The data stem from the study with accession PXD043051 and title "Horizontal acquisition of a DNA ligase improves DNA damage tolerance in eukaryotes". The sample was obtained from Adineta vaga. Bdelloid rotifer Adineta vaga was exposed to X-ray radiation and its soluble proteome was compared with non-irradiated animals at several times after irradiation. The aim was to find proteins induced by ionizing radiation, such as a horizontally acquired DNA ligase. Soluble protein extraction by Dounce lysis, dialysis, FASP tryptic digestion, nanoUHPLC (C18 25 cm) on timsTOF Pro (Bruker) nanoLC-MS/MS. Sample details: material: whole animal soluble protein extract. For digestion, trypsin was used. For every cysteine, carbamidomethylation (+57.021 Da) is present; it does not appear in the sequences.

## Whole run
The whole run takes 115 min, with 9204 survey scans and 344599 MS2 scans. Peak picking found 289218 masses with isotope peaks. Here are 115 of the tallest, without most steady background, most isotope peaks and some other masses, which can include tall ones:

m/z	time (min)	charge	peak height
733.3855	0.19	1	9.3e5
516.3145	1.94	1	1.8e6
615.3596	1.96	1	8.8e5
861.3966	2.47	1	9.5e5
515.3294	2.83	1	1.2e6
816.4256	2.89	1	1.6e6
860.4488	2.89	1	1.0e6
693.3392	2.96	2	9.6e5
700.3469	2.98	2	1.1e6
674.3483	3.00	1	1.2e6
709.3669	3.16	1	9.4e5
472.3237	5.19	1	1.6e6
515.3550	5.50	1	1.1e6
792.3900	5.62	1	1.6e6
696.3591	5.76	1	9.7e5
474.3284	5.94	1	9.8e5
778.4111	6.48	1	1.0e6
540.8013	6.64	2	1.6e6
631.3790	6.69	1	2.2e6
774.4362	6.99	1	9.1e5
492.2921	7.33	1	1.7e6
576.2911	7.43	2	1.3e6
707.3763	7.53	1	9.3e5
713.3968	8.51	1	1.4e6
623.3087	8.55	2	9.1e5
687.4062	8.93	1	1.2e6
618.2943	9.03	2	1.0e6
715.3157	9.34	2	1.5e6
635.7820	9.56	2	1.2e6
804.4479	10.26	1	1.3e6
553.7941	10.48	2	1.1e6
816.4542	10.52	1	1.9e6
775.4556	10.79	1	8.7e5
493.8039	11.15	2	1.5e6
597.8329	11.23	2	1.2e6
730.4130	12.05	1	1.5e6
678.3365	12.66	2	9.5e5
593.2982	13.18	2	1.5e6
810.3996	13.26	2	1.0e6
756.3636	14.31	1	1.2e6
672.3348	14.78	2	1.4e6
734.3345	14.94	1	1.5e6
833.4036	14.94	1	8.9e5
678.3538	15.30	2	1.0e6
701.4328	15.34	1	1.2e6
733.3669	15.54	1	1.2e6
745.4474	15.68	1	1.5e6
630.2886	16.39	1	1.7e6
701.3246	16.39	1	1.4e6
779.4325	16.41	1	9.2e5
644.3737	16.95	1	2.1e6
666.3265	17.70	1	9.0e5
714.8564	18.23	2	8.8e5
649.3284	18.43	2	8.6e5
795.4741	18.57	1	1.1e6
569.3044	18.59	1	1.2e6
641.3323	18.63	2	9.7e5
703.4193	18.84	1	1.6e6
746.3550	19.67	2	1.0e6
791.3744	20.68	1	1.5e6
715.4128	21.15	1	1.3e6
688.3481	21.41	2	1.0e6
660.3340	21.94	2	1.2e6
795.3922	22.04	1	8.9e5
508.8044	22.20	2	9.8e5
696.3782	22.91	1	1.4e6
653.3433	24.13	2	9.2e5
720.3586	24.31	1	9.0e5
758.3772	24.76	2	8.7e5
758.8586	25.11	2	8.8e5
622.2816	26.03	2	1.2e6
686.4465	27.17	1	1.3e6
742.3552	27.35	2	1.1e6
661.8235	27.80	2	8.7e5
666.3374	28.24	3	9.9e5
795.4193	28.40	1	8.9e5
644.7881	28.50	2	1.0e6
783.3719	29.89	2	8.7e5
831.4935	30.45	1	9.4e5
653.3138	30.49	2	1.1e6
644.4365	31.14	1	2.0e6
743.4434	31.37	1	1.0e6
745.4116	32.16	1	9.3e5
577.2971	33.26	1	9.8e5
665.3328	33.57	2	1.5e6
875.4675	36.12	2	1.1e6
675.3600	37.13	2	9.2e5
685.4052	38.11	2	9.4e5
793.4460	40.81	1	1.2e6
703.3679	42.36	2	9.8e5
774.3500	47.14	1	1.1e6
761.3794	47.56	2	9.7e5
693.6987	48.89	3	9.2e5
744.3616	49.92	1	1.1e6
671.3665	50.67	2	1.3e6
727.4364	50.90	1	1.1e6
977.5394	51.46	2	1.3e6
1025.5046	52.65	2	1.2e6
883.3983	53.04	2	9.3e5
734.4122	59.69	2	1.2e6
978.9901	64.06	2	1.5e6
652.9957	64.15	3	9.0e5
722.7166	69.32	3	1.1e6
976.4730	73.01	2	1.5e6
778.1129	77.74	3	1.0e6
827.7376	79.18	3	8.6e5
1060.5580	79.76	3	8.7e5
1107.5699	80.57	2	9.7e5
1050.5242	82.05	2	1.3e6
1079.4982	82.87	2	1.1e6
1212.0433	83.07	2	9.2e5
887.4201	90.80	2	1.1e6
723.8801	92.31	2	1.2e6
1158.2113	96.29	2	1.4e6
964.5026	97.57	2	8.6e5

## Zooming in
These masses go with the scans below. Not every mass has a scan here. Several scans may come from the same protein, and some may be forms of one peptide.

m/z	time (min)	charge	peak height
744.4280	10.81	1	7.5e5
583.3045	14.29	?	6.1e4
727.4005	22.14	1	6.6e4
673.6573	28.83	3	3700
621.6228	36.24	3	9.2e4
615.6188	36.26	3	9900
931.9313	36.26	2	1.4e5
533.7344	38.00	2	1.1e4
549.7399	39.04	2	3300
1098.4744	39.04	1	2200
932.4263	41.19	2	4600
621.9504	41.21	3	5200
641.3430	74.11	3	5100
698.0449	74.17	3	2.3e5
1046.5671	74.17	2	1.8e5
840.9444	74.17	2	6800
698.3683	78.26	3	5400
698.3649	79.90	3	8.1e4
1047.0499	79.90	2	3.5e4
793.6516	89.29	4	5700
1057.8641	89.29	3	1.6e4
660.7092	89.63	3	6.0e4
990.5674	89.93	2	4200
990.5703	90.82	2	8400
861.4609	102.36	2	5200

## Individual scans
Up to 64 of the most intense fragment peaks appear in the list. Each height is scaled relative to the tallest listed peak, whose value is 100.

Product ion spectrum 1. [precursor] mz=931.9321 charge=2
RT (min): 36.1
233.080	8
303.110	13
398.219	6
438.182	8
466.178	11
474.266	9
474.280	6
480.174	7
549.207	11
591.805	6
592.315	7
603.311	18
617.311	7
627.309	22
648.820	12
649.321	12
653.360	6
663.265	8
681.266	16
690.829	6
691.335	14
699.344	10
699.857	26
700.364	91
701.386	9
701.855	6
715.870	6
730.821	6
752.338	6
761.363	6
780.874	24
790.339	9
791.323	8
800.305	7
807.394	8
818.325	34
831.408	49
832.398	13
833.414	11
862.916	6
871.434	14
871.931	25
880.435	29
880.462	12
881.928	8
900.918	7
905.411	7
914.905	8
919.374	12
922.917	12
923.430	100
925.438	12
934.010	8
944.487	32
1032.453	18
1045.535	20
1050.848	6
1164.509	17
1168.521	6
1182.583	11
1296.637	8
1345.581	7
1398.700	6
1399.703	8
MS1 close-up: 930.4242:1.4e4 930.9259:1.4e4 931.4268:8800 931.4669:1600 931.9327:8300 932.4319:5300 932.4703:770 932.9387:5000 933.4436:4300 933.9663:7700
Assignment: ACAYTNHTLMPEAVER 0.99
From: Alpha-1,4 glucan phosphorylase (EDS130_LOCUS19911, A0A814AX13, Adineta ricciae)
Labelled peaks: 923.430 precursor-NH3^2+; 700.364 y6; 831.408 y7; 818.325 b7; 944.487 y8; 780.874 y13^2+; 1045.535 y9; 1032.453 b9; 603.311 y5; 681.266 b6; 303.110 b3; 648.820 y11^2+; 649.321 y11^2+ isotope; 922.917 precursor-H2O^2+; 919.374 b8; 1182.583 y10; 549.207 b5-H2O; 466.178 b4; 699.344 y12^2+; 474.266 y4; 663.265 b6-H2O; 438.182 a4; 807.394 y14-H2O^2+; 1296.637 y11; 800.305 b7-H2O; 591.805 y10^2+; 690.829 y12-NH3^2+; 730.821 b13^2+

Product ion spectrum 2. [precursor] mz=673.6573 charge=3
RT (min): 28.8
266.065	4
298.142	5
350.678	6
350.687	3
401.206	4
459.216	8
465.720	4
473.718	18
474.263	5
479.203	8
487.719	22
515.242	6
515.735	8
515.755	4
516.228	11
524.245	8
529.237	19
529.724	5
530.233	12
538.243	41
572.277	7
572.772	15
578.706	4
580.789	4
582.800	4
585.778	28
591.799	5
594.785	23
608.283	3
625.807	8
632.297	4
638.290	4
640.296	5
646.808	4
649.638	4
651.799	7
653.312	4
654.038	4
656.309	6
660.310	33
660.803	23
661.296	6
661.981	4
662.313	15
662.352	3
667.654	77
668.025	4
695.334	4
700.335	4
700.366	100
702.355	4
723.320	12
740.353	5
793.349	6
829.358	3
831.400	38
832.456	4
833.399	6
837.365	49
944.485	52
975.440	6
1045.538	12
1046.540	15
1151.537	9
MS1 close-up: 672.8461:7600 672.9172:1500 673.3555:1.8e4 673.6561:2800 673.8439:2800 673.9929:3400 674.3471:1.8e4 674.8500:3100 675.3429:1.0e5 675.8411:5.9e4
Relative to scan 1, this peptide measures about 156.10 Da heavier. Recurring here: scan 1's y4, y6, y7, y8, y9 and y10^2+. Moved by the same mass: that scan's b3 to 459.216 (b4 here), b6 to 837.365 (b7 here).
Assignment: RACAYTNHTLMPEAVER 0.99
From: Alpha-1,4 glucan phosphorylase (EDS130_LOCUS19911, A0A814AX13, Adineta ricciae)
Labelled peaks: 700.366 y6; 667.654 precursor-H2O^3+; 944.485 y8; 837.365 b7; 538.243 b9^2+; 831.400 y7; 660.310 b11^2+; 585.778 b10-H2O^2+; 594.785 b10^2+; 487.719 b8^2+; 529.237 b9-H2O^2+; 1046.540 y9 isotope; 723.320 b6; 1045.538 y9; 479.203 b8-NH3^2+; 459.216 b4; 651.799 b11-NH3^2+; 298.142 int. PEA; 474.263 y4; 591.799 y10^2+; 529.724 b9-NH3^2+; 582.800 y10-H2O^2+; 695.334 a6; 350.687 y6^2+

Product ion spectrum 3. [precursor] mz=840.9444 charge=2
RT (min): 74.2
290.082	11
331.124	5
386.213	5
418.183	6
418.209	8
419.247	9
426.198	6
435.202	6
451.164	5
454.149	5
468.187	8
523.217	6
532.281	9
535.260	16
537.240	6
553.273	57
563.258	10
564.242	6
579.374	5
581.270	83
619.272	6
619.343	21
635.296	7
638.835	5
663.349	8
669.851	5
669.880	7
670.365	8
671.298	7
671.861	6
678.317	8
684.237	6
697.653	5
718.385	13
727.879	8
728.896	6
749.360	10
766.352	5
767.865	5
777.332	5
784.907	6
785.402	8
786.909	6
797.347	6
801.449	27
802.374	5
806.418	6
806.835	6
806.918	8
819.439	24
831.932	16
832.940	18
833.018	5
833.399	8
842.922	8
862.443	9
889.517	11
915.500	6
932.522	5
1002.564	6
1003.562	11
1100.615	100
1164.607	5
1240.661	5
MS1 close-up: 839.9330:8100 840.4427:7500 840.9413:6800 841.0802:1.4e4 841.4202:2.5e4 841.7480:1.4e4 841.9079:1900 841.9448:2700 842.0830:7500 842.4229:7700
Assignment: LNDTHPALTVAELMR 0.99
From: Alpha-1,4 glucan phosphorylase (EDS130_LOCUS19911, A0A814AX13, Adineta ricciae)
Labelled peaks: 1100.615 y10; 581.270 b5; 553.273 a5; 819.439 y7; 619.343 y11^2+; 831.932 precursor-H2O^2+; 718.385 y6; 1003.562 y9; 563.258 b5-H2O; 749.360 b7; 419.247 y3; 862.443 b8; 678.317 b6; 468.187 int. NDTH; 564.242 b5-NH3; 915.500 y8-NH3; 426.198 b4-H2O; 669.851 y12^2+; 932.522 y8; 331.124 int. NDT

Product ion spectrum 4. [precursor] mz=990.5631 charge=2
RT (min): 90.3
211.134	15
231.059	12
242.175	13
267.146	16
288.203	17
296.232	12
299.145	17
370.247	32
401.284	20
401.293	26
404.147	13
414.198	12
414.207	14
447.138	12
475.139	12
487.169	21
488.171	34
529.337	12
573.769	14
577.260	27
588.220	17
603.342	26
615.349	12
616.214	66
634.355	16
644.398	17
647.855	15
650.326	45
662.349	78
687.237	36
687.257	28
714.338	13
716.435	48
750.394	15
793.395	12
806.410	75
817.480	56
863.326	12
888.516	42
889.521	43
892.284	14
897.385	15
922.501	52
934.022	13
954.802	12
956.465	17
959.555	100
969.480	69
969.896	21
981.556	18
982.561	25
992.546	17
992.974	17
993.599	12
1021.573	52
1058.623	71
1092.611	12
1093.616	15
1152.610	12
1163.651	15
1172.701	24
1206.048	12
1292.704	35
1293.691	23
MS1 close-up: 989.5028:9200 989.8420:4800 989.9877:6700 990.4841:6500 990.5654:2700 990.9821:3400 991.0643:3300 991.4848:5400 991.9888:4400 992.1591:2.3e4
Assignment: LKQEYFLVAATLSDIIR 0.99
From: Alpha-1,4 glucan phosphorylase (EDS130_LOCUS19911, A0A814AX13, Adineta ricciae)
Labelled peaks: 959.555 y9; 662.349 b5; 1058.623 y10; 817.480 y7; 1021.573 b8; 922.501 b7; 716.435 y6; 889.521 y8 isotope; 888.516 y8; 370.247 b3; 603.342 y5; 401.284 y3; 981.556 precursor-H2O^2+; 288.203 y2; 634.355 a5; 1093.616 b9 isotope; 1163.651 b10; 934.022 y16^2+; 1092.611 b9

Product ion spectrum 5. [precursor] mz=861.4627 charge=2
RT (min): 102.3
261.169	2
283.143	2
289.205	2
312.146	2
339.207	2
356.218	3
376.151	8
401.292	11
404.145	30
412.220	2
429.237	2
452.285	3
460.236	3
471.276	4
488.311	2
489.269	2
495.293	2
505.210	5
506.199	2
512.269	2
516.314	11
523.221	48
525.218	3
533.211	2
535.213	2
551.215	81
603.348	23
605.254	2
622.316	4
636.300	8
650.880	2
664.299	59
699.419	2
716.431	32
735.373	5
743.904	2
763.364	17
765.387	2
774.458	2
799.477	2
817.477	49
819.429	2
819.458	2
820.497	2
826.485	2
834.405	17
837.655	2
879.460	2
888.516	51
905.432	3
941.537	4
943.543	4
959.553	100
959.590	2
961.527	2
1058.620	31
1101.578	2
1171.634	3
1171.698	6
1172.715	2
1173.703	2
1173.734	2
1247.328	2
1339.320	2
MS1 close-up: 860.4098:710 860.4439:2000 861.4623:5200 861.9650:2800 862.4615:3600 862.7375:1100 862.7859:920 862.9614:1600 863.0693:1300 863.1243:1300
Relative to scan 4, this peptide measures about 258.20 Da lighter. Recurring here: scan 4's y3, y5, y6, y7, y8, y9 and y10. Moved by the same mass: scan 4's b5 to 404.145 (b3 here), b7 to 664.299 (b5 here), b8 to 763.364 (b6 here), b9 to 834.405 (b7 here), b10 to 905.432 (b8 here).
Assignment: [Gln->pyro-Glu]-QEYFLVAATLSDIIR 0.99
From: Alpha-1,4 glucan phosphorylase (EDS130_LOCUS19911, A0A814AX13, Adineta ricciae)
Labelled peaks: 959.553 y9; 551.215 b4; 664.299 b5; 888.516 y8; 817.477 y7; 523.221 a4; 716.431 y6; 1058.620 y10; 404.145 b3; 603.348 y5; 834.405 b7; 763.364 b6; 516.314 y4; 401.292 y3; 376.151 a3; 636.300 a5; 1171.698 y11; 735.373 a6; 941.537 y9-H2O; 471.276 y9-H2O^2+; 905.432 b8; 650.880 y12-H2O^2+; 429.237 int. LSDI

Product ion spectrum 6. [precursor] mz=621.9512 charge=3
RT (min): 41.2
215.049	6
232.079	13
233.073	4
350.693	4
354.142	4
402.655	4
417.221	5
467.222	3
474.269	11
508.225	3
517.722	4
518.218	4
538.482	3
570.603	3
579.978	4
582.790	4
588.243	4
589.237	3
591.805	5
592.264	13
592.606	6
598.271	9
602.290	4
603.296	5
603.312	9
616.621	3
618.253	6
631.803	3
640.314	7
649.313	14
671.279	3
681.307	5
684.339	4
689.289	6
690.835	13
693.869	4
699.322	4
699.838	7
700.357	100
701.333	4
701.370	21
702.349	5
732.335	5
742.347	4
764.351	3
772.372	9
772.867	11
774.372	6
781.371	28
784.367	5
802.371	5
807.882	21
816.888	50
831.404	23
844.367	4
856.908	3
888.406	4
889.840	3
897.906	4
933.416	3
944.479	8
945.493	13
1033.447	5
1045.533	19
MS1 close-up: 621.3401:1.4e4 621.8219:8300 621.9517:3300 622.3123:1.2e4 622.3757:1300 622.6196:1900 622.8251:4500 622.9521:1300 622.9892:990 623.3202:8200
Relative to scan 1, the neutral mass is about 0.98 Da heavier. The peaks in common include that scan's y4, y5, y6, y7, y8, y9 and y10^2+. Shifted by that mass, divided by the ion's charge: that scan's b9 to 1033.447, y11^2+ to 649.313, y12^2+ to 699.838, y13^2+ to 781.371.
Assignment: ACAYTN[Deamidated]HTLMPEAVER 0.99
From: Alpha-1,4 glucan phosphorylase (EDS130_LOCUS19911, A0A814AX13, Adineta ricciae)
Labelled peaks: 700.357 y6; 816.888 y14^2+; 781.371 y13^2+; 831.404 y7; 807.882 y14-H2O^2+; 1045.533 y9; 649.313 y11^2+; 690.835 y12-H2O^2+; 232.079 b2; 474.269 y4; 772.867 y13-NH3^2+; 598.271 y15^3+; 603.312 y5; 772.372 y13-H2O^2+; 944.479 y8; 699.838 y12^2+; 640.314 y11-H2O^2+; 591.805 y10^2+; 1033.447 b9; 354.142 int. TN[Deamidated]H; 888.406 y15-NH3^2+; 582.790 y10-H2O^2+; 467.222 int. N[Deamidated]HTL; 508.225 b9-H2O^2+

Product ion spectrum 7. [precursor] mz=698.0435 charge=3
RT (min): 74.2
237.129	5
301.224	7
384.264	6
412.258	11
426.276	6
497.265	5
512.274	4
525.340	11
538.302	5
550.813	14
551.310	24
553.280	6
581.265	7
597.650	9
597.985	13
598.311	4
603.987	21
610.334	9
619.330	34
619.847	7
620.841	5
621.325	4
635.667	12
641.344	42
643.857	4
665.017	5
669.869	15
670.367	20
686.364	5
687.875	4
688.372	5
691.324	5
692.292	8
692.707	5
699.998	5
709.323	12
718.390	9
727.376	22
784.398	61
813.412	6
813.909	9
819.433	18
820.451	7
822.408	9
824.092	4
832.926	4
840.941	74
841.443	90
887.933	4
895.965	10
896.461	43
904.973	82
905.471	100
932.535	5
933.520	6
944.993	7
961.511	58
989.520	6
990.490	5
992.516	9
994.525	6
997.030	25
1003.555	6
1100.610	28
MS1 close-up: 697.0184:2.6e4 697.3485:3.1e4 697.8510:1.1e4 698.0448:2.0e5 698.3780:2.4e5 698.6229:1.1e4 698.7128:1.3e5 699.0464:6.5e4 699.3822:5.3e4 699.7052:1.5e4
Relative to scan 3, this peptide measures about 411.23 Da heavier. Recurring here: scan 3's y6, y7, y8, y9 and y10. Moved by the same mass: that scan's b5 to 992.516 (b9 here).
Assignment: VAIQLNDTHPALTVAELMR 0.99
From: Alpha-1,4 glucan phosphorylase (EDS130_LOCUS19911, A0A814AX13, Adineta ricciae)
Labelled peaks: 905.471 y16^2+ isotope; 841.443 y15^2+ isotope; 904.973 y16^2+; 840.941 y15^2+; 784.398 y14^2+; 961.511 y17^2+; 896.461 y16-NH3^2+; 641.344 y17^3+; 619.330 y5; 1100.610 y10; 997.030 y18^2+; 727.376 y13^2+; 670.367 y12^2+ isotope; 819.433 y7; 669.869 y12^2+; 550.813 y10^2+; 412.258 b4; 525.340 b5; 895.965 y16-H2O^2+; 718.390 y6; 610.334 y11-H2O^2+; 992.516 b9; 1003.555 y9; 688.372 b13^2+ isotope; 932.535 y8; 687.875 b13^2+

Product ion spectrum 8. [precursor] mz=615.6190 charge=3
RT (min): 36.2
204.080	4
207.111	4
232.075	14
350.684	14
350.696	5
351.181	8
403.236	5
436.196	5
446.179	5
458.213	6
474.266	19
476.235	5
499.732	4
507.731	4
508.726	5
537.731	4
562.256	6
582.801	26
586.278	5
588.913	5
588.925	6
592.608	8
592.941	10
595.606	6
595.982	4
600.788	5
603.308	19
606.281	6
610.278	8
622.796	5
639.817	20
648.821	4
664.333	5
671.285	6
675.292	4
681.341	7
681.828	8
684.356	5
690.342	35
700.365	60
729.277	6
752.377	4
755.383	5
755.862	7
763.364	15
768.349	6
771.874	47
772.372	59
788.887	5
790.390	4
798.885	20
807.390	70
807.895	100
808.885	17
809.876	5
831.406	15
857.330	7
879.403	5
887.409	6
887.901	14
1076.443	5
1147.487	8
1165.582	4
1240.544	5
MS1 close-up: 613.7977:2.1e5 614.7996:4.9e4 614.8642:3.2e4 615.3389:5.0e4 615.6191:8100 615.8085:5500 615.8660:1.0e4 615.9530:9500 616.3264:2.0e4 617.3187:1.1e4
Against scan 1, the neutral mass is about 18.01 Da lighter. Recurring here: scan 1's y4, y5, y6 and y7. Shifted by that mass, divided by the ion's charge: that scan's y10^2+ to 582.801, y11^2+ to 639.817, y12^2+ to 690.342, y13^2+ to 771.874.
Assignment: ACAYTNHT[Dehydrated]LMPEAVER 0.85 / other 0.15
From: Alpha-1,4 glucan phosphorylase (EDS130_LOCUS19911, A0A814AX13, Adineta ricciae)
Labelled peaks: 807.895 y14^2+ isotope; 807.390 y14^2+; 700.365 y6; 772.372 y13^2+ isotope; 771.874 y13^2+; 690.342 y12^2+; 582.801 y10^2+; 798.885 y14-NH3^2+; 639.817 y11^2+; 603.308 y5; 474.266 y4; 763.364 y13-NH3^2+; 831.406 y7; 232.075 b2; 350.684 y6^2+; 681.828 y12-NH3^2+; 681.341 y12-H2O^2+; 887.409 y15^2+; 436.196 int. TNHT[Dehydrated]; 403.236 y3; 586.278 y5-NH3; 204.080 a2; 507.731 b9^2+

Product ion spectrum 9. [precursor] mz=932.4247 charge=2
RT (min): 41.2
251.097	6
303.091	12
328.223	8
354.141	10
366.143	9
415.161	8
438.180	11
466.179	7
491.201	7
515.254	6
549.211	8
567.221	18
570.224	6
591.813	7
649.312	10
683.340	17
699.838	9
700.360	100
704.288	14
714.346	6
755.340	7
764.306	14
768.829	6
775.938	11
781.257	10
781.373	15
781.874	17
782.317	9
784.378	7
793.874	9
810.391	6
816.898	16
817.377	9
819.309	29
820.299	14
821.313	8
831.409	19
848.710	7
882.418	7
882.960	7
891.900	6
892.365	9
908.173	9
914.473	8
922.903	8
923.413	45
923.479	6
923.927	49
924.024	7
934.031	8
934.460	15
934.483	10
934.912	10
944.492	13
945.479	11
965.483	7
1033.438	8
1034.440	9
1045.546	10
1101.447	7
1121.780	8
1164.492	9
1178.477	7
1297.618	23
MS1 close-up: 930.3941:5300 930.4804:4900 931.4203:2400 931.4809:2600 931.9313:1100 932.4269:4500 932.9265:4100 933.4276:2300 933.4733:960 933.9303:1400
The same neutral mass as scan 6, in a different charge state and at about the same time. Recurring here: scan 6's y6, y7, y8, y9, y11^2+, y12^2+, y13^2+ and y14^2+.
Assignment: ACAYTN[Deamidated]HTLMPEAVER 0.98
From: Alpha-1,4 glucan phosphorylase (EDS130_LOCUS19911, A0A814AX13, Adineta ricciae)
Labelled peaks: 700.360 y6; 923.927 precursor-NH3^2+; 923.413 precursor-H2O^2+; 819.309 b7; 1297.618 y11; 831.409 y7; 567.221 b5; 683.340 y6-NH3; 781.874 y13^2+ isotope; 816.898 y14^2+; 781.373 y13^2+; 944.492 y8; 438.180 a4; 649.312 y11^2+; 1045.546 y9; 354.141 int. TN[Deamidated]H; 1164.492 b10; 1034.440 b9 isotope; 699.838 y12^2+; 549.211 b5-H2O; 1033.438 b9; 466.179 b4

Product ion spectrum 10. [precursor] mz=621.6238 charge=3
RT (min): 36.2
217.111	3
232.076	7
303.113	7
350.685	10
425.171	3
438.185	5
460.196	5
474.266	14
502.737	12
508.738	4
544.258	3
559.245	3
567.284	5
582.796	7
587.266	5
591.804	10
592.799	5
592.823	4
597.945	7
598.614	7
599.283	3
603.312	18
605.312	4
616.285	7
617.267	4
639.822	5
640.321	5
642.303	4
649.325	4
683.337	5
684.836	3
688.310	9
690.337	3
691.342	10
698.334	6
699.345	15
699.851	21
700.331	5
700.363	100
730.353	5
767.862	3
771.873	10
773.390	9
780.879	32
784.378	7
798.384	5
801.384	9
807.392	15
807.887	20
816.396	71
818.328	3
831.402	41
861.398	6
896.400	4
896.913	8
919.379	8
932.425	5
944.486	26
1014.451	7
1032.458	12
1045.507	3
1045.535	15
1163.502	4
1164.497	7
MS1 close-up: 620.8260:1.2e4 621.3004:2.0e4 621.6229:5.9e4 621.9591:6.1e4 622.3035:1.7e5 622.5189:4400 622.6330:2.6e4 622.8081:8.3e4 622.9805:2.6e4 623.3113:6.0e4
The same neutral mass as scan 1, in a different charge state and at about the same time. The peaks in common include scan 1's y5, y6, y7, y8, y9, y10^2+, y12^2+ and y13^2+.
Assignment: ACAYTNHTLMPEAVER 0.99
From: Alpha-1,4 glucan phosphorylase (EDS130_LOCUS19911, A0A814AX13, Adineta ricciae)
Labelled peaks: 700.363 y6; 816.396 y14^2+; 831.402 y7; 780.879 y13^2+; 944.486 y8; 699.851 y12^2+ isotope; 807.887 y14-NH3^2+; 603.312 y5; 699.345 y12^2+; 807.392 y14-H2O^2+; 1045.535 y9; 474.266 y4; 1032.458 b9; 771.873 y13-H2O^2+; 350.685 y6^2+; 591.804 y10^2+; 919.379 b8; 582.796 y10-H2O^2+; 597.945 y15^3+; 1014.451 b9-H2O; 232.076 b2; 303.113 b3; 640.321 y11-H2O^2+ isotope; 639.822 y11-H2O^2+; 683.337 y6-NH3; 460.196 b8^2+; 1163.502 b10; 896.400 y15^2+; 690.337 y12-H2O^2+; 818.328 b7

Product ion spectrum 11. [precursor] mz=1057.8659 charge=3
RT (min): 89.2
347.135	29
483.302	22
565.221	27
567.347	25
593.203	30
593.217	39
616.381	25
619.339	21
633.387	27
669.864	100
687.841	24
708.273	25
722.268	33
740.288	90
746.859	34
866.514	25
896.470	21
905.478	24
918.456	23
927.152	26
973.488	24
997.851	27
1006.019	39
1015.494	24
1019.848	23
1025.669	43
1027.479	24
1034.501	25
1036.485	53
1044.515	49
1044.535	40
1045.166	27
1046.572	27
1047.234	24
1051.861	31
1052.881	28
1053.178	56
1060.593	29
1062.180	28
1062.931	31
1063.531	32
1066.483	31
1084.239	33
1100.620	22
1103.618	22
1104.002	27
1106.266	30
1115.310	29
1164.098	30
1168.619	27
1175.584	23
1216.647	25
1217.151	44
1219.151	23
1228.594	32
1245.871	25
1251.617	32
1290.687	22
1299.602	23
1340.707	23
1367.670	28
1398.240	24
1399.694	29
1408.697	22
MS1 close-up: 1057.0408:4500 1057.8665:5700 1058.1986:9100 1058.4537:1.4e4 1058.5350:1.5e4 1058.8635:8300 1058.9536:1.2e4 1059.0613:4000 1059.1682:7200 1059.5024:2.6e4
Compared with scan 3, the neutral mass is about 1490.70 Da heavier. Shared peaks include scan 3's y10, y11^2+ and y12^2+.
Assignment: DDFNTFPDKVAIQLNDTHPALTVAELMR 0.90
From: Alpha-1,4 glucan phosphorylase (EDS130_LOCUS19911, A0A814AX13, Adineta ricciae)
Labelled peaks: 669.864 y12^2+; 740.288 b6; 1036.485 b18^2+; 1217.151 y22^2+ isotope; 593.217 b5; 722.268 b6-H2O; 1051.861 precursor-H2O^3+; 1046.572 y19^2+; 565.221 a5; 1216.647 y22^2+; 1027.479 b18-H2O^2+; 1340.707 y24^2+; 1100.620 y10; 619.339 y11^2+; 896.470 y16-NH3^2+

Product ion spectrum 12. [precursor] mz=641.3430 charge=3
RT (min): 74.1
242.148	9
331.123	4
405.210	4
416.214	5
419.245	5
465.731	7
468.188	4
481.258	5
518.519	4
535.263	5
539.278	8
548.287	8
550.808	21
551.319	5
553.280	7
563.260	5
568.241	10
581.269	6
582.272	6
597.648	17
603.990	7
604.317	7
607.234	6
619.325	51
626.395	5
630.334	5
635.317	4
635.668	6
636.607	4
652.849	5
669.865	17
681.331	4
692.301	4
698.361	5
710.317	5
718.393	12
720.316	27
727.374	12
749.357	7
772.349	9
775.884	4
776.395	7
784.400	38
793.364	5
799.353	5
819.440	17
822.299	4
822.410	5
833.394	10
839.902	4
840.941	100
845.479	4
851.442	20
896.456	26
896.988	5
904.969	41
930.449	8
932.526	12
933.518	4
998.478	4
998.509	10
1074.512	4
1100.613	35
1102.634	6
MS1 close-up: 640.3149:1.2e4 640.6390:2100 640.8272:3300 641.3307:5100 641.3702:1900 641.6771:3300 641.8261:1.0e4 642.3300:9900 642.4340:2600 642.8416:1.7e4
Compared with scan 7, the neutral mass is about 170.10 Da lighter. Shared peaks include scan 7's y8, y10, y10^2+, y12^2+, y13^2+, y14^2+, y15^2+ and y16^2+. Shifted by that mass: scan 7's b9 to 822.410 (b7 here).
Assignment: IQLNDTHPALTVAELMR 0.99
From: Alpha-1,4 glucan phosphorylase (EDS130_LOCUS19911, A0A814AX13, Adineta ricciae)
Labelled peaks: 840.941 y15^2+; 619.325 y5; 904.969 y16^2+; 784.400 y14^2+; 1100.613 y10; 896.456 y16-NH3^2+; 550.808 y10^2+; 819.440 y7; 669.865 y12^2+; 932.526 y8; 727.374 y13^2+; 718.393 y6; 242.148 b2; 548.287 y4; 635.668 precursor-NH3^3+; 419.245 y3; 822.410 b7; 775.884 y14-NH3^2+; 331.123 int. NDT; 468.188 int. NDTH

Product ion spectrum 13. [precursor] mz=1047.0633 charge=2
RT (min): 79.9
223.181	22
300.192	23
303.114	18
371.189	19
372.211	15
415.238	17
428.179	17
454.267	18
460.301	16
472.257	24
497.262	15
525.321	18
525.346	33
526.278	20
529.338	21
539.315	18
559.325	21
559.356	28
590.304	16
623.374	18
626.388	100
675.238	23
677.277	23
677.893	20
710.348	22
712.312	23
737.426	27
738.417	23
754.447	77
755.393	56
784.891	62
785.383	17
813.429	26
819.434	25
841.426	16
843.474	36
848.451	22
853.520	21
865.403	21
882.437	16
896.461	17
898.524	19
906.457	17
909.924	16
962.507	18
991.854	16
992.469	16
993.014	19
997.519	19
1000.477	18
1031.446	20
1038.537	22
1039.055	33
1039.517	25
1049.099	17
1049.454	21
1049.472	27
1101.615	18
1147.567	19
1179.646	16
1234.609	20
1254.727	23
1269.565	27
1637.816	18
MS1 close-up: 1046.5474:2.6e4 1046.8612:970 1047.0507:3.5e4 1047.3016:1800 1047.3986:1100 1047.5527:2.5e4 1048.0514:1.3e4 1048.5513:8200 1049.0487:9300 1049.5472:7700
Assignment: unassigned

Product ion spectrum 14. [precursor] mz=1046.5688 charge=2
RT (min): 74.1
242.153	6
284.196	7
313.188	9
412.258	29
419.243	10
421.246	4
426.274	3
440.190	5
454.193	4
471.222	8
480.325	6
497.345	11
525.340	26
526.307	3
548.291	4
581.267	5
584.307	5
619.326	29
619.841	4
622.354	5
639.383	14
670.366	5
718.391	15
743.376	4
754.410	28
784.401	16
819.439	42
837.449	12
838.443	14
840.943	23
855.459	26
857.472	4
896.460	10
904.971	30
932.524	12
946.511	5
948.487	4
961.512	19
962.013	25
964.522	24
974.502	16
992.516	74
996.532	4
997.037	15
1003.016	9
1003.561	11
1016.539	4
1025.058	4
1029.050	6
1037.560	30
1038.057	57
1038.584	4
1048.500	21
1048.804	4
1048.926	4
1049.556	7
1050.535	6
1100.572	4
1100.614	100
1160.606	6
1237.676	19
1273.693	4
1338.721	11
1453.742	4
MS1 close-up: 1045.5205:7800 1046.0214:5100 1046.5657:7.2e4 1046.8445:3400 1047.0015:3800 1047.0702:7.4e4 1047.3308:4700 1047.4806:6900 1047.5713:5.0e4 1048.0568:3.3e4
The same neutral mass as scan 7, in a different charge state and at about the same time. Recurring here: that scan's y8, y9, y10, y14^2+, y15^2+, y16^2+, y17^2+ and y18^2+.
Assignment: VAIQLNDTHPALTVAELMR 0.99
From: Alpha-1,4 glucan phosphorylase (EDS130_LOCUS19911, A0A814AX13, Adineta ricciae)
Labelled peaks: 1100.614 y10; 992.516 b9; 1038.057 precursor-NH3^2+; 819.439 y7; 1037.560 precursor-H2O^2+; 904.971 y16^2+; 412.258 b4; 619.326 y5; 754.410 b7; 525.340 b5; 855.459 b8; 962.013 y17^2+ isotope; 964.522 a9; 840.943 y15^2+; 1237.676 y11; 961.512 y17^2+; 974.502 b9-H2O; 784.401 y14^2+; 997.037 y18^2+; 718.391 y6; 639.383 b6; 932.524 y8; 837.449 b16^2+; 1338.721 y12; 1003.561 y9; 497.345 a5; 419.243 y3; 896.460 y16-NH3^2+; 313.188 int. AIQ; 471.222 int. QLND; 284.196 b3; 1160.606 b11; 622.354 b6-NH3; 548.291 y4; 1273.693 b12; 1453.742 y13; 426.274 int. AIQL

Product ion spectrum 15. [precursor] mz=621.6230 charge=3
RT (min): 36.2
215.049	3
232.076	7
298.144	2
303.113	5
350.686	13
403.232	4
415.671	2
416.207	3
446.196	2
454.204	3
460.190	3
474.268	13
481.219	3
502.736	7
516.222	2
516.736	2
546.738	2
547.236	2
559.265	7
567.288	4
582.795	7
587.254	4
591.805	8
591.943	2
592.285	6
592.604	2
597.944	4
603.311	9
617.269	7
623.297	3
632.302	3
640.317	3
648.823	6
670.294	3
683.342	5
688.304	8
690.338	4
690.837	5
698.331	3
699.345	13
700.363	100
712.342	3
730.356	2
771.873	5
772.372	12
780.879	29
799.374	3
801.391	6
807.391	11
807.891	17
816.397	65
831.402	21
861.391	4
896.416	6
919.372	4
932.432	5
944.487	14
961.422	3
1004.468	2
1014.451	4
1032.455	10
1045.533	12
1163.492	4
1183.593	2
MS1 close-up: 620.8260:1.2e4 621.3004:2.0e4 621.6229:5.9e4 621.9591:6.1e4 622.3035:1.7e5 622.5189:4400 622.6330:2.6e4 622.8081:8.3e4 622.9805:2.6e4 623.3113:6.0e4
The same precursor as scan 10 and at about the same time. The peaks in common include scan 10's y8, y9, y10^2+, y12^2+, y13^2+, y14^2+, y15^2+ and y15^3+.
Assignment: ACAYTNHTLMPEAVER 0.99
From: Alpha-1,4 glucan phosphorylase (EDS130_LOCUS19911, A0A814AX13, Adineta ricciae)
Labelled peaks: 700.363 y6; 816.397 y14^2+; 780.879 y13^2+; 831.402 y7; 807.891 y14-NH3^2+; 944.487 y8; 350.686 y6^2+; 699.345 y12^2+; 474.268 y4; 1045.533 y9; 772.372 y13-NH3^2+; 807.391 y14-H2O^2+; 1032.455 b9; 603.311 y5; 591.805 y10^2+; 232.076 b2; 582.795 y10-H2O^2+; 896.416 y15^2+; 648.823 y11^2+; 683.342 y6-NH3; 690.837 y12-NH3^2+; 303.113 b3; 771.873 y13-H2O^2+; 919.372 b8; 597.944 y15^3+; 690.338 y12-H2O^2+; 1163.492 b10; 403.232 y3; 1014.451 b9-H2O; 640.317 y11-NH3^2+; 416.207 y7^2+; 454.204 int. TNHT; 460.190 b8^2+; 516.736 b9^2+; 1004.468 a9; 516.222 int. YTNH

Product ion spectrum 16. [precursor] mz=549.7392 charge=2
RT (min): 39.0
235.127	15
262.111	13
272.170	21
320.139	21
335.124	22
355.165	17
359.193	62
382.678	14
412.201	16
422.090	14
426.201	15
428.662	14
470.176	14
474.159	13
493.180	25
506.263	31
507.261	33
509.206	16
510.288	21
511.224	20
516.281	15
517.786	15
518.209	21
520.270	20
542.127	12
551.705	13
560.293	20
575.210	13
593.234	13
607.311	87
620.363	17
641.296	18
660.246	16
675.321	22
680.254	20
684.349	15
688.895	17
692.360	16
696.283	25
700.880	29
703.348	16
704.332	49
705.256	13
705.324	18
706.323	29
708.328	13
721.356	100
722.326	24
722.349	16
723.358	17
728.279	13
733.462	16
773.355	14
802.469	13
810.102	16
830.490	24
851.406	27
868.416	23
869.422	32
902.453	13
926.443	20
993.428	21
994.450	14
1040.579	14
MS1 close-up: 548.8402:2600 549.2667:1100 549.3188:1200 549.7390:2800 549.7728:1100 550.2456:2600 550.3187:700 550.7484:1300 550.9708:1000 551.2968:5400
Assignment: DDFNTFPDK 0.90
From: Alpha-1,4 glucan phosphorylase (EDS130_LOCUS19911, A0A814AX13, Adineta ricciae)
Labelled peaks: 721.356 y6; 607.311 y5; 359.193 y3; 704.332 y6-NH3; 506.263 y4; 851.406 y7-NH3; 868.416 y7; 703.348 y6-H2O; 426.201 y7-NH3^2+; 474.159 b4-H2O; 575.210 b5-H2O

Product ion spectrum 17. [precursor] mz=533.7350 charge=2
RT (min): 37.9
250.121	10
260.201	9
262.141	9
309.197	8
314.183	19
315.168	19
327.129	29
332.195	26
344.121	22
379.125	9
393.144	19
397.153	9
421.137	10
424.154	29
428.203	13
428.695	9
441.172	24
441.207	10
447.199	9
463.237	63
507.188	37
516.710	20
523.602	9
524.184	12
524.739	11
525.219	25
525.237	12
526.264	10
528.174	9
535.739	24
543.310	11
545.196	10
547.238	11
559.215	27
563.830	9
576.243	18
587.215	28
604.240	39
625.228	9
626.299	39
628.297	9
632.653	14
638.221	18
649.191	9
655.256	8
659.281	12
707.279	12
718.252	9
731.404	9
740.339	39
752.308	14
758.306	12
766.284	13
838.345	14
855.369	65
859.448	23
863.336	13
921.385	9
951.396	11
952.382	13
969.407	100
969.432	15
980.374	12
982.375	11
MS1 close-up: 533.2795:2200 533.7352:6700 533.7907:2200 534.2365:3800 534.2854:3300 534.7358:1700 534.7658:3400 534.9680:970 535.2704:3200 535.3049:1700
Assignment: PNDNYMQGK 0.99
From: Alpha-1,4 glucan phosphorylase (EDS130_LOCUS19911, A0A814AX13, Adineta ricciae)
Labelled peaks: 969.407 y8; 855.369 y7; 463.237 y4; 604.240 b5; 740.339 y6; 626.299 y5; 507.188 int. NDNY; 424.154 b4-NH3; 327.129 b3; 587.215 b5-NH3; 332.195 y3; 525.219 precursor-NH3^2+; 441.172 b4; 344.121 int. NDN; 393.144 int. DNY; 315.168 y3-NH3; 314.183 y3-H2O; 576.243 a5; 838.345 y7-NH3; 952.382 y8-NH3; 863.336 b7; 524.184 int. DNYM; 525.237 precursor-H2O^2+ isotope; 951.396 y8-H2O; 524.739 precursor-H2O^2+; 718.252 b6-NH3

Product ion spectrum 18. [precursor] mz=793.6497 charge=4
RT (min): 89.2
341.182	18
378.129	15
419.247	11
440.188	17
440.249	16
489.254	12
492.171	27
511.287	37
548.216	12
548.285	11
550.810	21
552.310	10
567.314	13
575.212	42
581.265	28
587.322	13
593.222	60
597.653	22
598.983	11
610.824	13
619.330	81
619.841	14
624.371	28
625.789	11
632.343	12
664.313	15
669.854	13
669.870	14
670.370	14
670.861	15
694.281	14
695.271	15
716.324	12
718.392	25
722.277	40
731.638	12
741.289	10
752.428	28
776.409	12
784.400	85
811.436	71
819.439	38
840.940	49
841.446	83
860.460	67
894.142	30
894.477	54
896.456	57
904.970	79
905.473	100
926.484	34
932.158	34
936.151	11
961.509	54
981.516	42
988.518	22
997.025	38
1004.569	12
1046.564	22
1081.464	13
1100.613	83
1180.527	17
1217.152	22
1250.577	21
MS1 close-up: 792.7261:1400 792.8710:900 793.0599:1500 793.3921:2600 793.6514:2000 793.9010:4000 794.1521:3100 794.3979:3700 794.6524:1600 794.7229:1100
The same neutral mass as scan 11, in a different charge state and at about the same time. Recurring here: scan 11's b5, y10, y12^2+ and y19^2+.
Assignment: DDFNTFPDKVAIQLNDTHPALTVAELMR 0.99
From: Alpha-1,4 glucan phosphorylase (EDS130_LOCUS19911, A0A814AX13, Adineta ricciae)
Labelled peaks: 905.473 y16^2+ isotope; 784.400 y14^2+; 841.446 y15^2+ isotope; 1100.613 y10; 904.970 y16^2+; 811.436 y22^3+; 860.460 y23^3+; 593.222 b5; 896.456 y16-NH3^2+; 894.477 y24^3+ isotope; 961.509 y17^2+; 840.940 y15^2+; 575.212 b5-H2O; 722.277 b6-H2O; 997.025 y18^2+; 819.439 y7; 511.287 int. PDKVA; 932.158 y25^3+; 894.142 y24^3+; 624.371 int. PDKVAI; 581.265 b10-H2O^2+; 492.171 b4; 718.392 y6; 988.518 y18-NH3^2+; 1046.564 y19^2+; 1250.577 b11; 550.810 y10^2+; 341.182 int. PDK; 440.249 int. PDKV; 378.129 b3; 670.370 y12^2+ isotope; 669.870 y12^2+; 610.824 y11-NH3^2+; 625.789 b11^2+; 419.247 y3; 548.285 y4

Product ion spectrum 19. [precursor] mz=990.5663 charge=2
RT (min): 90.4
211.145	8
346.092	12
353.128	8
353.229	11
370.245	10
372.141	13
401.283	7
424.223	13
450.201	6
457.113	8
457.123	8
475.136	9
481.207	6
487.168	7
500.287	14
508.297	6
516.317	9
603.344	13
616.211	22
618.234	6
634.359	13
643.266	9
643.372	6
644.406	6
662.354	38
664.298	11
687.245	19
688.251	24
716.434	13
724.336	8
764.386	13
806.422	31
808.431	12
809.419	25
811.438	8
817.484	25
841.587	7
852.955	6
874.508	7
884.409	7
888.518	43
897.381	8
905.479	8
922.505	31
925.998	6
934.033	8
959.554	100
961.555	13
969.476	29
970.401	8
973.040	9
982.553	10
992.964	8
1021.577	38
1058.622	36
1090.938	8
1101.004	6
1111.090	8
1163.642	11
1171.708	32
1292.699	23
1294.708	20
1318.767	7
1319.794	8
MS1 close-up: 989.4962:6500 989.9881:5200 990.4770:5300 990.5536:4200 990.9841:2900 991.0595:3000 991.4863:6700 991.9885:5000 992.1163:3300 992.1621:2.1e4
Same precursor as scan 4 and at about the same time. Recurring here: scan 4's y3, y5, y6, y7, y8, y9, y10 and y16^2+.
Assignment: LKQEYFLVAATLSDIIR 0.99
From: Alpha-1,4 glucan phosphorylase (EDS130_LOCUS19911, A0A814AX13, Adineta ricciae)
Labelled peaks: 959.554 y9; 888.518 y8; 662.354 b5; 1021.577 b8; 1058.622 y10; 1171.708 y11; 922.505 b7; 809.419 b6; 817.484 y7; 603.344 y5; 634.359 a5; 716.434 y6; 424.223 int. YFL; 1163.642 b10; 370.245 b3; 516.317 y4; 934.033 y16^2+; 905.479 b7-NH3; 401.283 y3; 1318.767 y12

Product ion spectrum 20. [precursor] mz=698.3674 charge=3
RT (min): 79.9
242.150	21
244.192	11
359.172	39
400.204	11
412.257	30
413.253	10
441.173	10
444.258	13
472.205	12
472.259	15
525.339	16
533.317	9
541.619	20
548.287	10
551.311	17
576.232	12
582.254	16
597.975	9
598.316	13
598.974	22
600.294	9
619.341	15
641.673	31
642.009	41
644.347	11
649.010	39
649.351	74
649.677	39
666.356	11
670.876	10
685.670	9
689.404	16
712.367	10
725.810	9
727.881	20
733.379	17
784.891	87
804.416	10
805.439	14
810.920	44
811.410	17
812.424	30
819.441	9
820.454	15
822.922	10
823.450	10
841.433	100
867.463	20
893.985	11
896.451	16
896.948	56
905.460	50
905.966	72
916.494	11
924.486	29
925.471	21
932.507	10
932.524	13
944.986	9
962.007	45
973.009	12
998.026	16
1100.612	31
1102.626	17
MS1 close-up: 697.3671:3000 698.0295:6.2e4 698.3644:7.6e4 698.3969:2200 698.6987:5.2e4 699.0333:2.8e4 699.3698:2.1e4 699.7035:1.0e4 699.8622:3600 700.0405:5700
Compared with scan 14, this peptide measures about 0.96 Da heavier. Recurring here: that scan's b4, b5, y4, y7, y8 and y10. Moved by the same mass, divided by the ion's charge: scan 14's y14^2+ to 784.891, y15^2+ to 841.433, y16^2+ to 905.460, y17^2+ to 962.007.
Assignment: VAIQLN[Deamidated]DTHPALTVAELMR 0.75 / other 0.25
From: Alpha-1,4 glucan phosphorylase (EDS130_LOCUS19911, A0A814AX13, Adineta ricciae), if the peptide is right
Labelled peaks: 841.433 y15^2+; 784.891 y14^2+; 905.966 y16^2+ isotope; 896.948 y16-NH3^2+; 905.460 y16^2+; 962.007 y17^2+; 642.009 y17^3+ isotope; 1100.612 y10; 641.673 y17^3+; 412.257 b4; 525.339 b5; 896.451 y16-H2O^2+; 619.341 y11^2+; 932.524 y8; 472.205 int. QLN[Deamidated]D; 548.287 y4; 819.441 y7

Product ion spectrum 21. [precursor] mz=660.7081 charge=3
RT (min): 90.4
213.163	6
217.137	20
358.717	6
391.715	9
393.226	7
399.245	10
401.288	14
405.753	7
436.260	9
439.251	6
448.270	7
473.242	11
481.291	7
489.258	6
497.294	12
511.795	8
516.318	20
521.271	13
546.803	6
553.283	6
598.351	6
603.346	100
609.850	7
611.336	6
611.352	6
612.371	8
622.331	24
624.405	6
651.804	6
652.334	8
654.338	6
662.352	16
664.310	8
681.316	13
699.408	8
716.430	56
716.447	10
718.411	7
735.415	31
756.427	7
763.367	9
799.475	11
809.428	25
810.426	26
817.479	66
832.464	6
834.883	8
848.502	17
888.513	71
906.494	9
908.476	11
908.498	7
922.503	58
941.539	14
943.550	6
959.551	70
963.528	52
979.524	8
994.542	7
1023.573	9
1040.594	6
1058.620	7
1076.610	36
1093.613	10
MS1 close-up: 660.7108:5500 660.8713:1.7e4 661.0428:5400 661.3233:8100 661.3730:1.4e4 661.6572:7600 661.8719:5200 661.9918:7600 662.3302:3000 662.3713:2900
The same neutral mass as scan 4, at another charge and at about the same time. Shared peaks include that scan's b7, y3, y5, y6, y7, y8, y9 and y10.
Assignment: LKQEYFLVAATLSDIIR 0.99
From: Alpha-1,4 glucan phosphorylase (EDS130_LOCUS19911, A0A814AX13, Adineta ricciae)
Labelled peaks: 603.346 y5; 888.513 y8; 959.551 y9; 817.479 y7; 922.503 b7; 716.430 y6; 810.426 b6 isotope; 809.428 b6; 516.318 y4; 662.352 b5; 941.539 y9-H2O; 401.288 y3; 799.475 y7-H2O; 699.408 y6-NH3; 1058.620 y10; 546.803 b9^2+; 358.717 y6^2+

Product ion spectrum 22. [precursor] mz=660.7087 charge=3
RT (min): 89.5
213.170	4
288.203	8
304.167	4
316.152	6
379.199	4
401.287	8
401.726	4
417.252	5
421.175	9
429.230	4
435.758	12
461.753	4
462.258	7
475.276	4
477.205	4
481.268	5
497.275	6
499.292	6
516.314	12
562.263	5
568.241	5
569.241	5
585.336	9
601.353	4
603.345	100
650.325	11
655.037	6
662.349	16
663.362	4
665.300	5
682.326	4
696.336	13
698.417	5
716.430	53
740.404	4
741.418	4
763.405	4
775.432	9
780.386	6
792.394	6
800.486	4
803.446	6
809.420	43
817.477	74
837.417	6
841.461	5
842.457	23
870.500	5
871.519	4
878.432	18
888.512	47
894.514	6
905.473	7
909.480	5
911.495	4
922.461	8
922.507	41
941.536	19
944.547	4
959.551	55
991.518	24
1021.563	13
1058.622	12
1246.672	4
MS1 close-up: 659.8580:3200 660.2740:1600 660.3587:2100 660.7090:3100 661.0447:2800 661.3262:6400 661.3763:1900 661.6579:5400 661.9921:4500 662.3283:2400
Same precursor as scan 21. Recurring here: that scan's y3, y4, y5, y6, y7, y8, y9 and y10.
Assignment: LKQEYFLVAATLSDIIR 0.99
From: Alpha-1,4 glucan phosphorylase (EDS130_LOCUS19911, A0A814AX13, Adineta ricciae)
Labelled peaks: 603.345 y5; 817.477 y7; 959.551 y9; 716.430 y6; 888.512 y8; 809.420 b6; 922.507 b7; 941.536 y9-H2O; 662.349 b5; 1021.563 b8; 435.758 y8-H2O^2+; 516.314 y4; 1058.622 y10; 421.175 int. QEY; 585.336 y5-H2O; 401.287 y3; 288.203 y2; 905.473 b7-NH3; 499.292 b4; 792.394 b6-NH3; 316.152 int. LSD; 655.037 precursor-NH3^3+; 698.417 y6-H2O; 568.241 int. QEYF; 870.500 y8-H2O; 741.418 y13^2+; 461.753 b7^2+; 1246.672 b11-H2O; 429.230 int. LSDI

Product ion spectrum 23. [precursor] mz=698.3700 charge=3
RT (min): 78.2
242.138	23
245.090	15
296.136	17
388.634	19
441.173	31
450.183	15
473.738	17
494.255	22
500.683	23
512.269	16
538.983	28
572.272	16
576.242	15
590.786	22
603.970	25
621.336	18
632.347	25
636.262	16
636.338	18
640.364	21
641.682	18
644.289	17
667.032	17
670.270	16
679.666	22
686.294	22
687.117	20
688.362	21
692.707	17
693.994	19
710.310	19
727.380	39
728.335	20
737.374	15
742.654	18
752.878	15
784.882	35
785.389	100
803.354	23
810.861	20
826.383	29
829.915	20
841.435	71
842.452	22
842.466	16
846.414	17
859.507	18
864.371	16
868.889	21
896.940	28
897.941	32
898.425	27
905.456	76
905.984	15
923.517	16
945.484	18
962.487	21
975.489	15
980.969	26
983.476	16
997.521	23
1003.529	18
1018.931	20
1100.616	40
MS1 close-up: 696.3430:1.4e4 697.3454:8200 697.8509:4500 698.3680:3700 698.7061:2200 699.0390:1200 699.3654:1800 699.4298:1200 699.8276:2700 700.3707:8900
Relative to scan 14, the neutral mass is about 0.97 Da heavier. Recurring here: that scan's y10. Shifted by that mass, divided by the ion's charge: scan 14's y14^2+ to 784.882, y15^2+ to 841.435, y16^2+ to 905.456, y18^2+ to 997.521.
Assignment: VAIQLN[Deamidated]DTHPALTVAELMR 0.70 / other 0.30
From: Alpha-1,4 glucan phosphorylase (EDS130_LOCUS19911, A0A814AX13, Adineta ricciae), if the peptide is right
Labelled peaks: 905.456 y16^2+; 841.435 y15^2+; 1100.616 y10; 727.380 y13^2+; 784.882 y14^2+; 896.940 y16-NH3^2+; 997.521 y18^2+; 640.364 b6; 688.362 b13^2+; 692.707 precursor-NH3^3+; 737.374 b7-H2O; 975.489 b9-H2O

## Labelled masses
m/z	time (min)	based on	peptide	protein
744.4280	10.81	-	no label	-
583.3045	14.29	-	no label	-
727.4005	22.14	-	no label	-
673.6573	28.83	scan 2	RACAYTNHTLMPEAVER	Alpha-1,4 glucan phosphorylase (A0A814AX13)
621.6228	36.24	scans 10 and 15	ACAYTNHTLMPEAVER	Alpha-1,4 glucan phosphorylase (A0A814AX13)
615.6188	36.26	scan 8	ACAYTNHT[Dehydrated]LMPEAVER	Alpha-1,4 glucan phosphorylase (A0A814AX13)
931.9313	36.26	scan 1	ACAYTNHTLMPEAVER	Alpha-1,4 glucan phosphorylase (A0A814AX13)
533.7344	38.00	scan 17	PNDNYMQGK	Alpha-1,4 glucan phosphorylase (A0A814AX13)
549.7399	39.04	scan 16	DDFNTFPDK	Alpha-1,4 glucan phosphorylase (A0A814AX13)
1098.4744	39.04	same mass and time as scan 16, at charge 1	DDFNTFPDK	Alpha-1,4 glucan phosphorylase (A0A814AX13)
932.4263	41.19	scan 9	ACAYTN[Deamidated]HTLMPEAVER	Alpha-1,4 glucan phosphorylase (A0A814AX13)
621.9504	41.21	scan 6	ACAYTN[Deamidated]HTLMPEAVER	Alpha-1,4 glucan phosphorylase (A0A814AX13)
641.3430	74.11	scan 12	IQLNDTHPALTVAELMR	Alpha-1,4 glucan phosphorylase (A0A814AX13)
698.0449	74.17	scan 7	VAIQLNDTHPALTVAELMR	Alpha-1,4 glucan phosphorylase (A0A814AX13)
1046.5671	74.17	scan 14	VAIQLNDTHPALTVAELMR	Alpha-1,4 glucan phosphorylase (A0A814AX13)
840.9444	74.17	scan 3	LNDTHPALTVAELMR	Alpha-1,4 glucan phosphorylase (A0A814AX13)
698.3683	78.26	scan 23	VAIQLN[Deamidated]DTHPALTVAELMR (uncertain)	Alpha-1,4 glucan phosphorylase (A0A814AX13), if the peptide is right
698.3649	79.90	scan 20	VAIQLN[Deamidated]DTHPALTVAELMR (uncertain)	Alpha-1,4 glucan phosphorylase (A0A814AX13), if the peptide is right
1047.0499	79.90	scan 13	no label	-
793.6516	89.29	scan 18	DDFNTFPDKVAIQLNDTHPALTVAELMR	Alpha-1,4 glucan phosphorylase (A0A814AX13)
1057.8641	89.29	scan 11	DDFNTFPDKVAIQLNDTHPALTVAELMR	Alpha-1,4 glucan phosphorylase (A0A814AX13)
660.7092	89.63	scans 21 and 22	LKQEYFLVAATLSDIIR	Alpha-1,4 glucan phosphorylase (A0A814AX13)
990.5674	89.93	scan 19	LKQEYFLVAATLSDIIR	Alpha-1,4 glucan phosphorylase (A0A814AX13)
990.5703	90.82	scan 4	LKQEYFLVAATLSDIIR	Alpha-1,4 glucan phosphorylase (A0A814AX13)
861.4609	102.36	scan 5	[Gln->pyro-Glu]-QEYFLVAATLSDIIR	Alpha-1,4 glucan phosphorylase (A0A814AX13)

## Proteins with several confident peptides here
- Scans 1, 2, 3, 4, 5, 6, 7, 8, 9, 10, 11, 12, 14, 15, 16, 17, 18, 19, 21 and 22: 10 peptides of Alpha-1,4 glucan phosphorylase (EDS130_LOCUS19911, A0A814AX13, Adineta ricciae). These scans cover residues 287-295, 299-315, 330-357 and 376-392 of its 872 residues. Scans 20 and 23 may belong here too.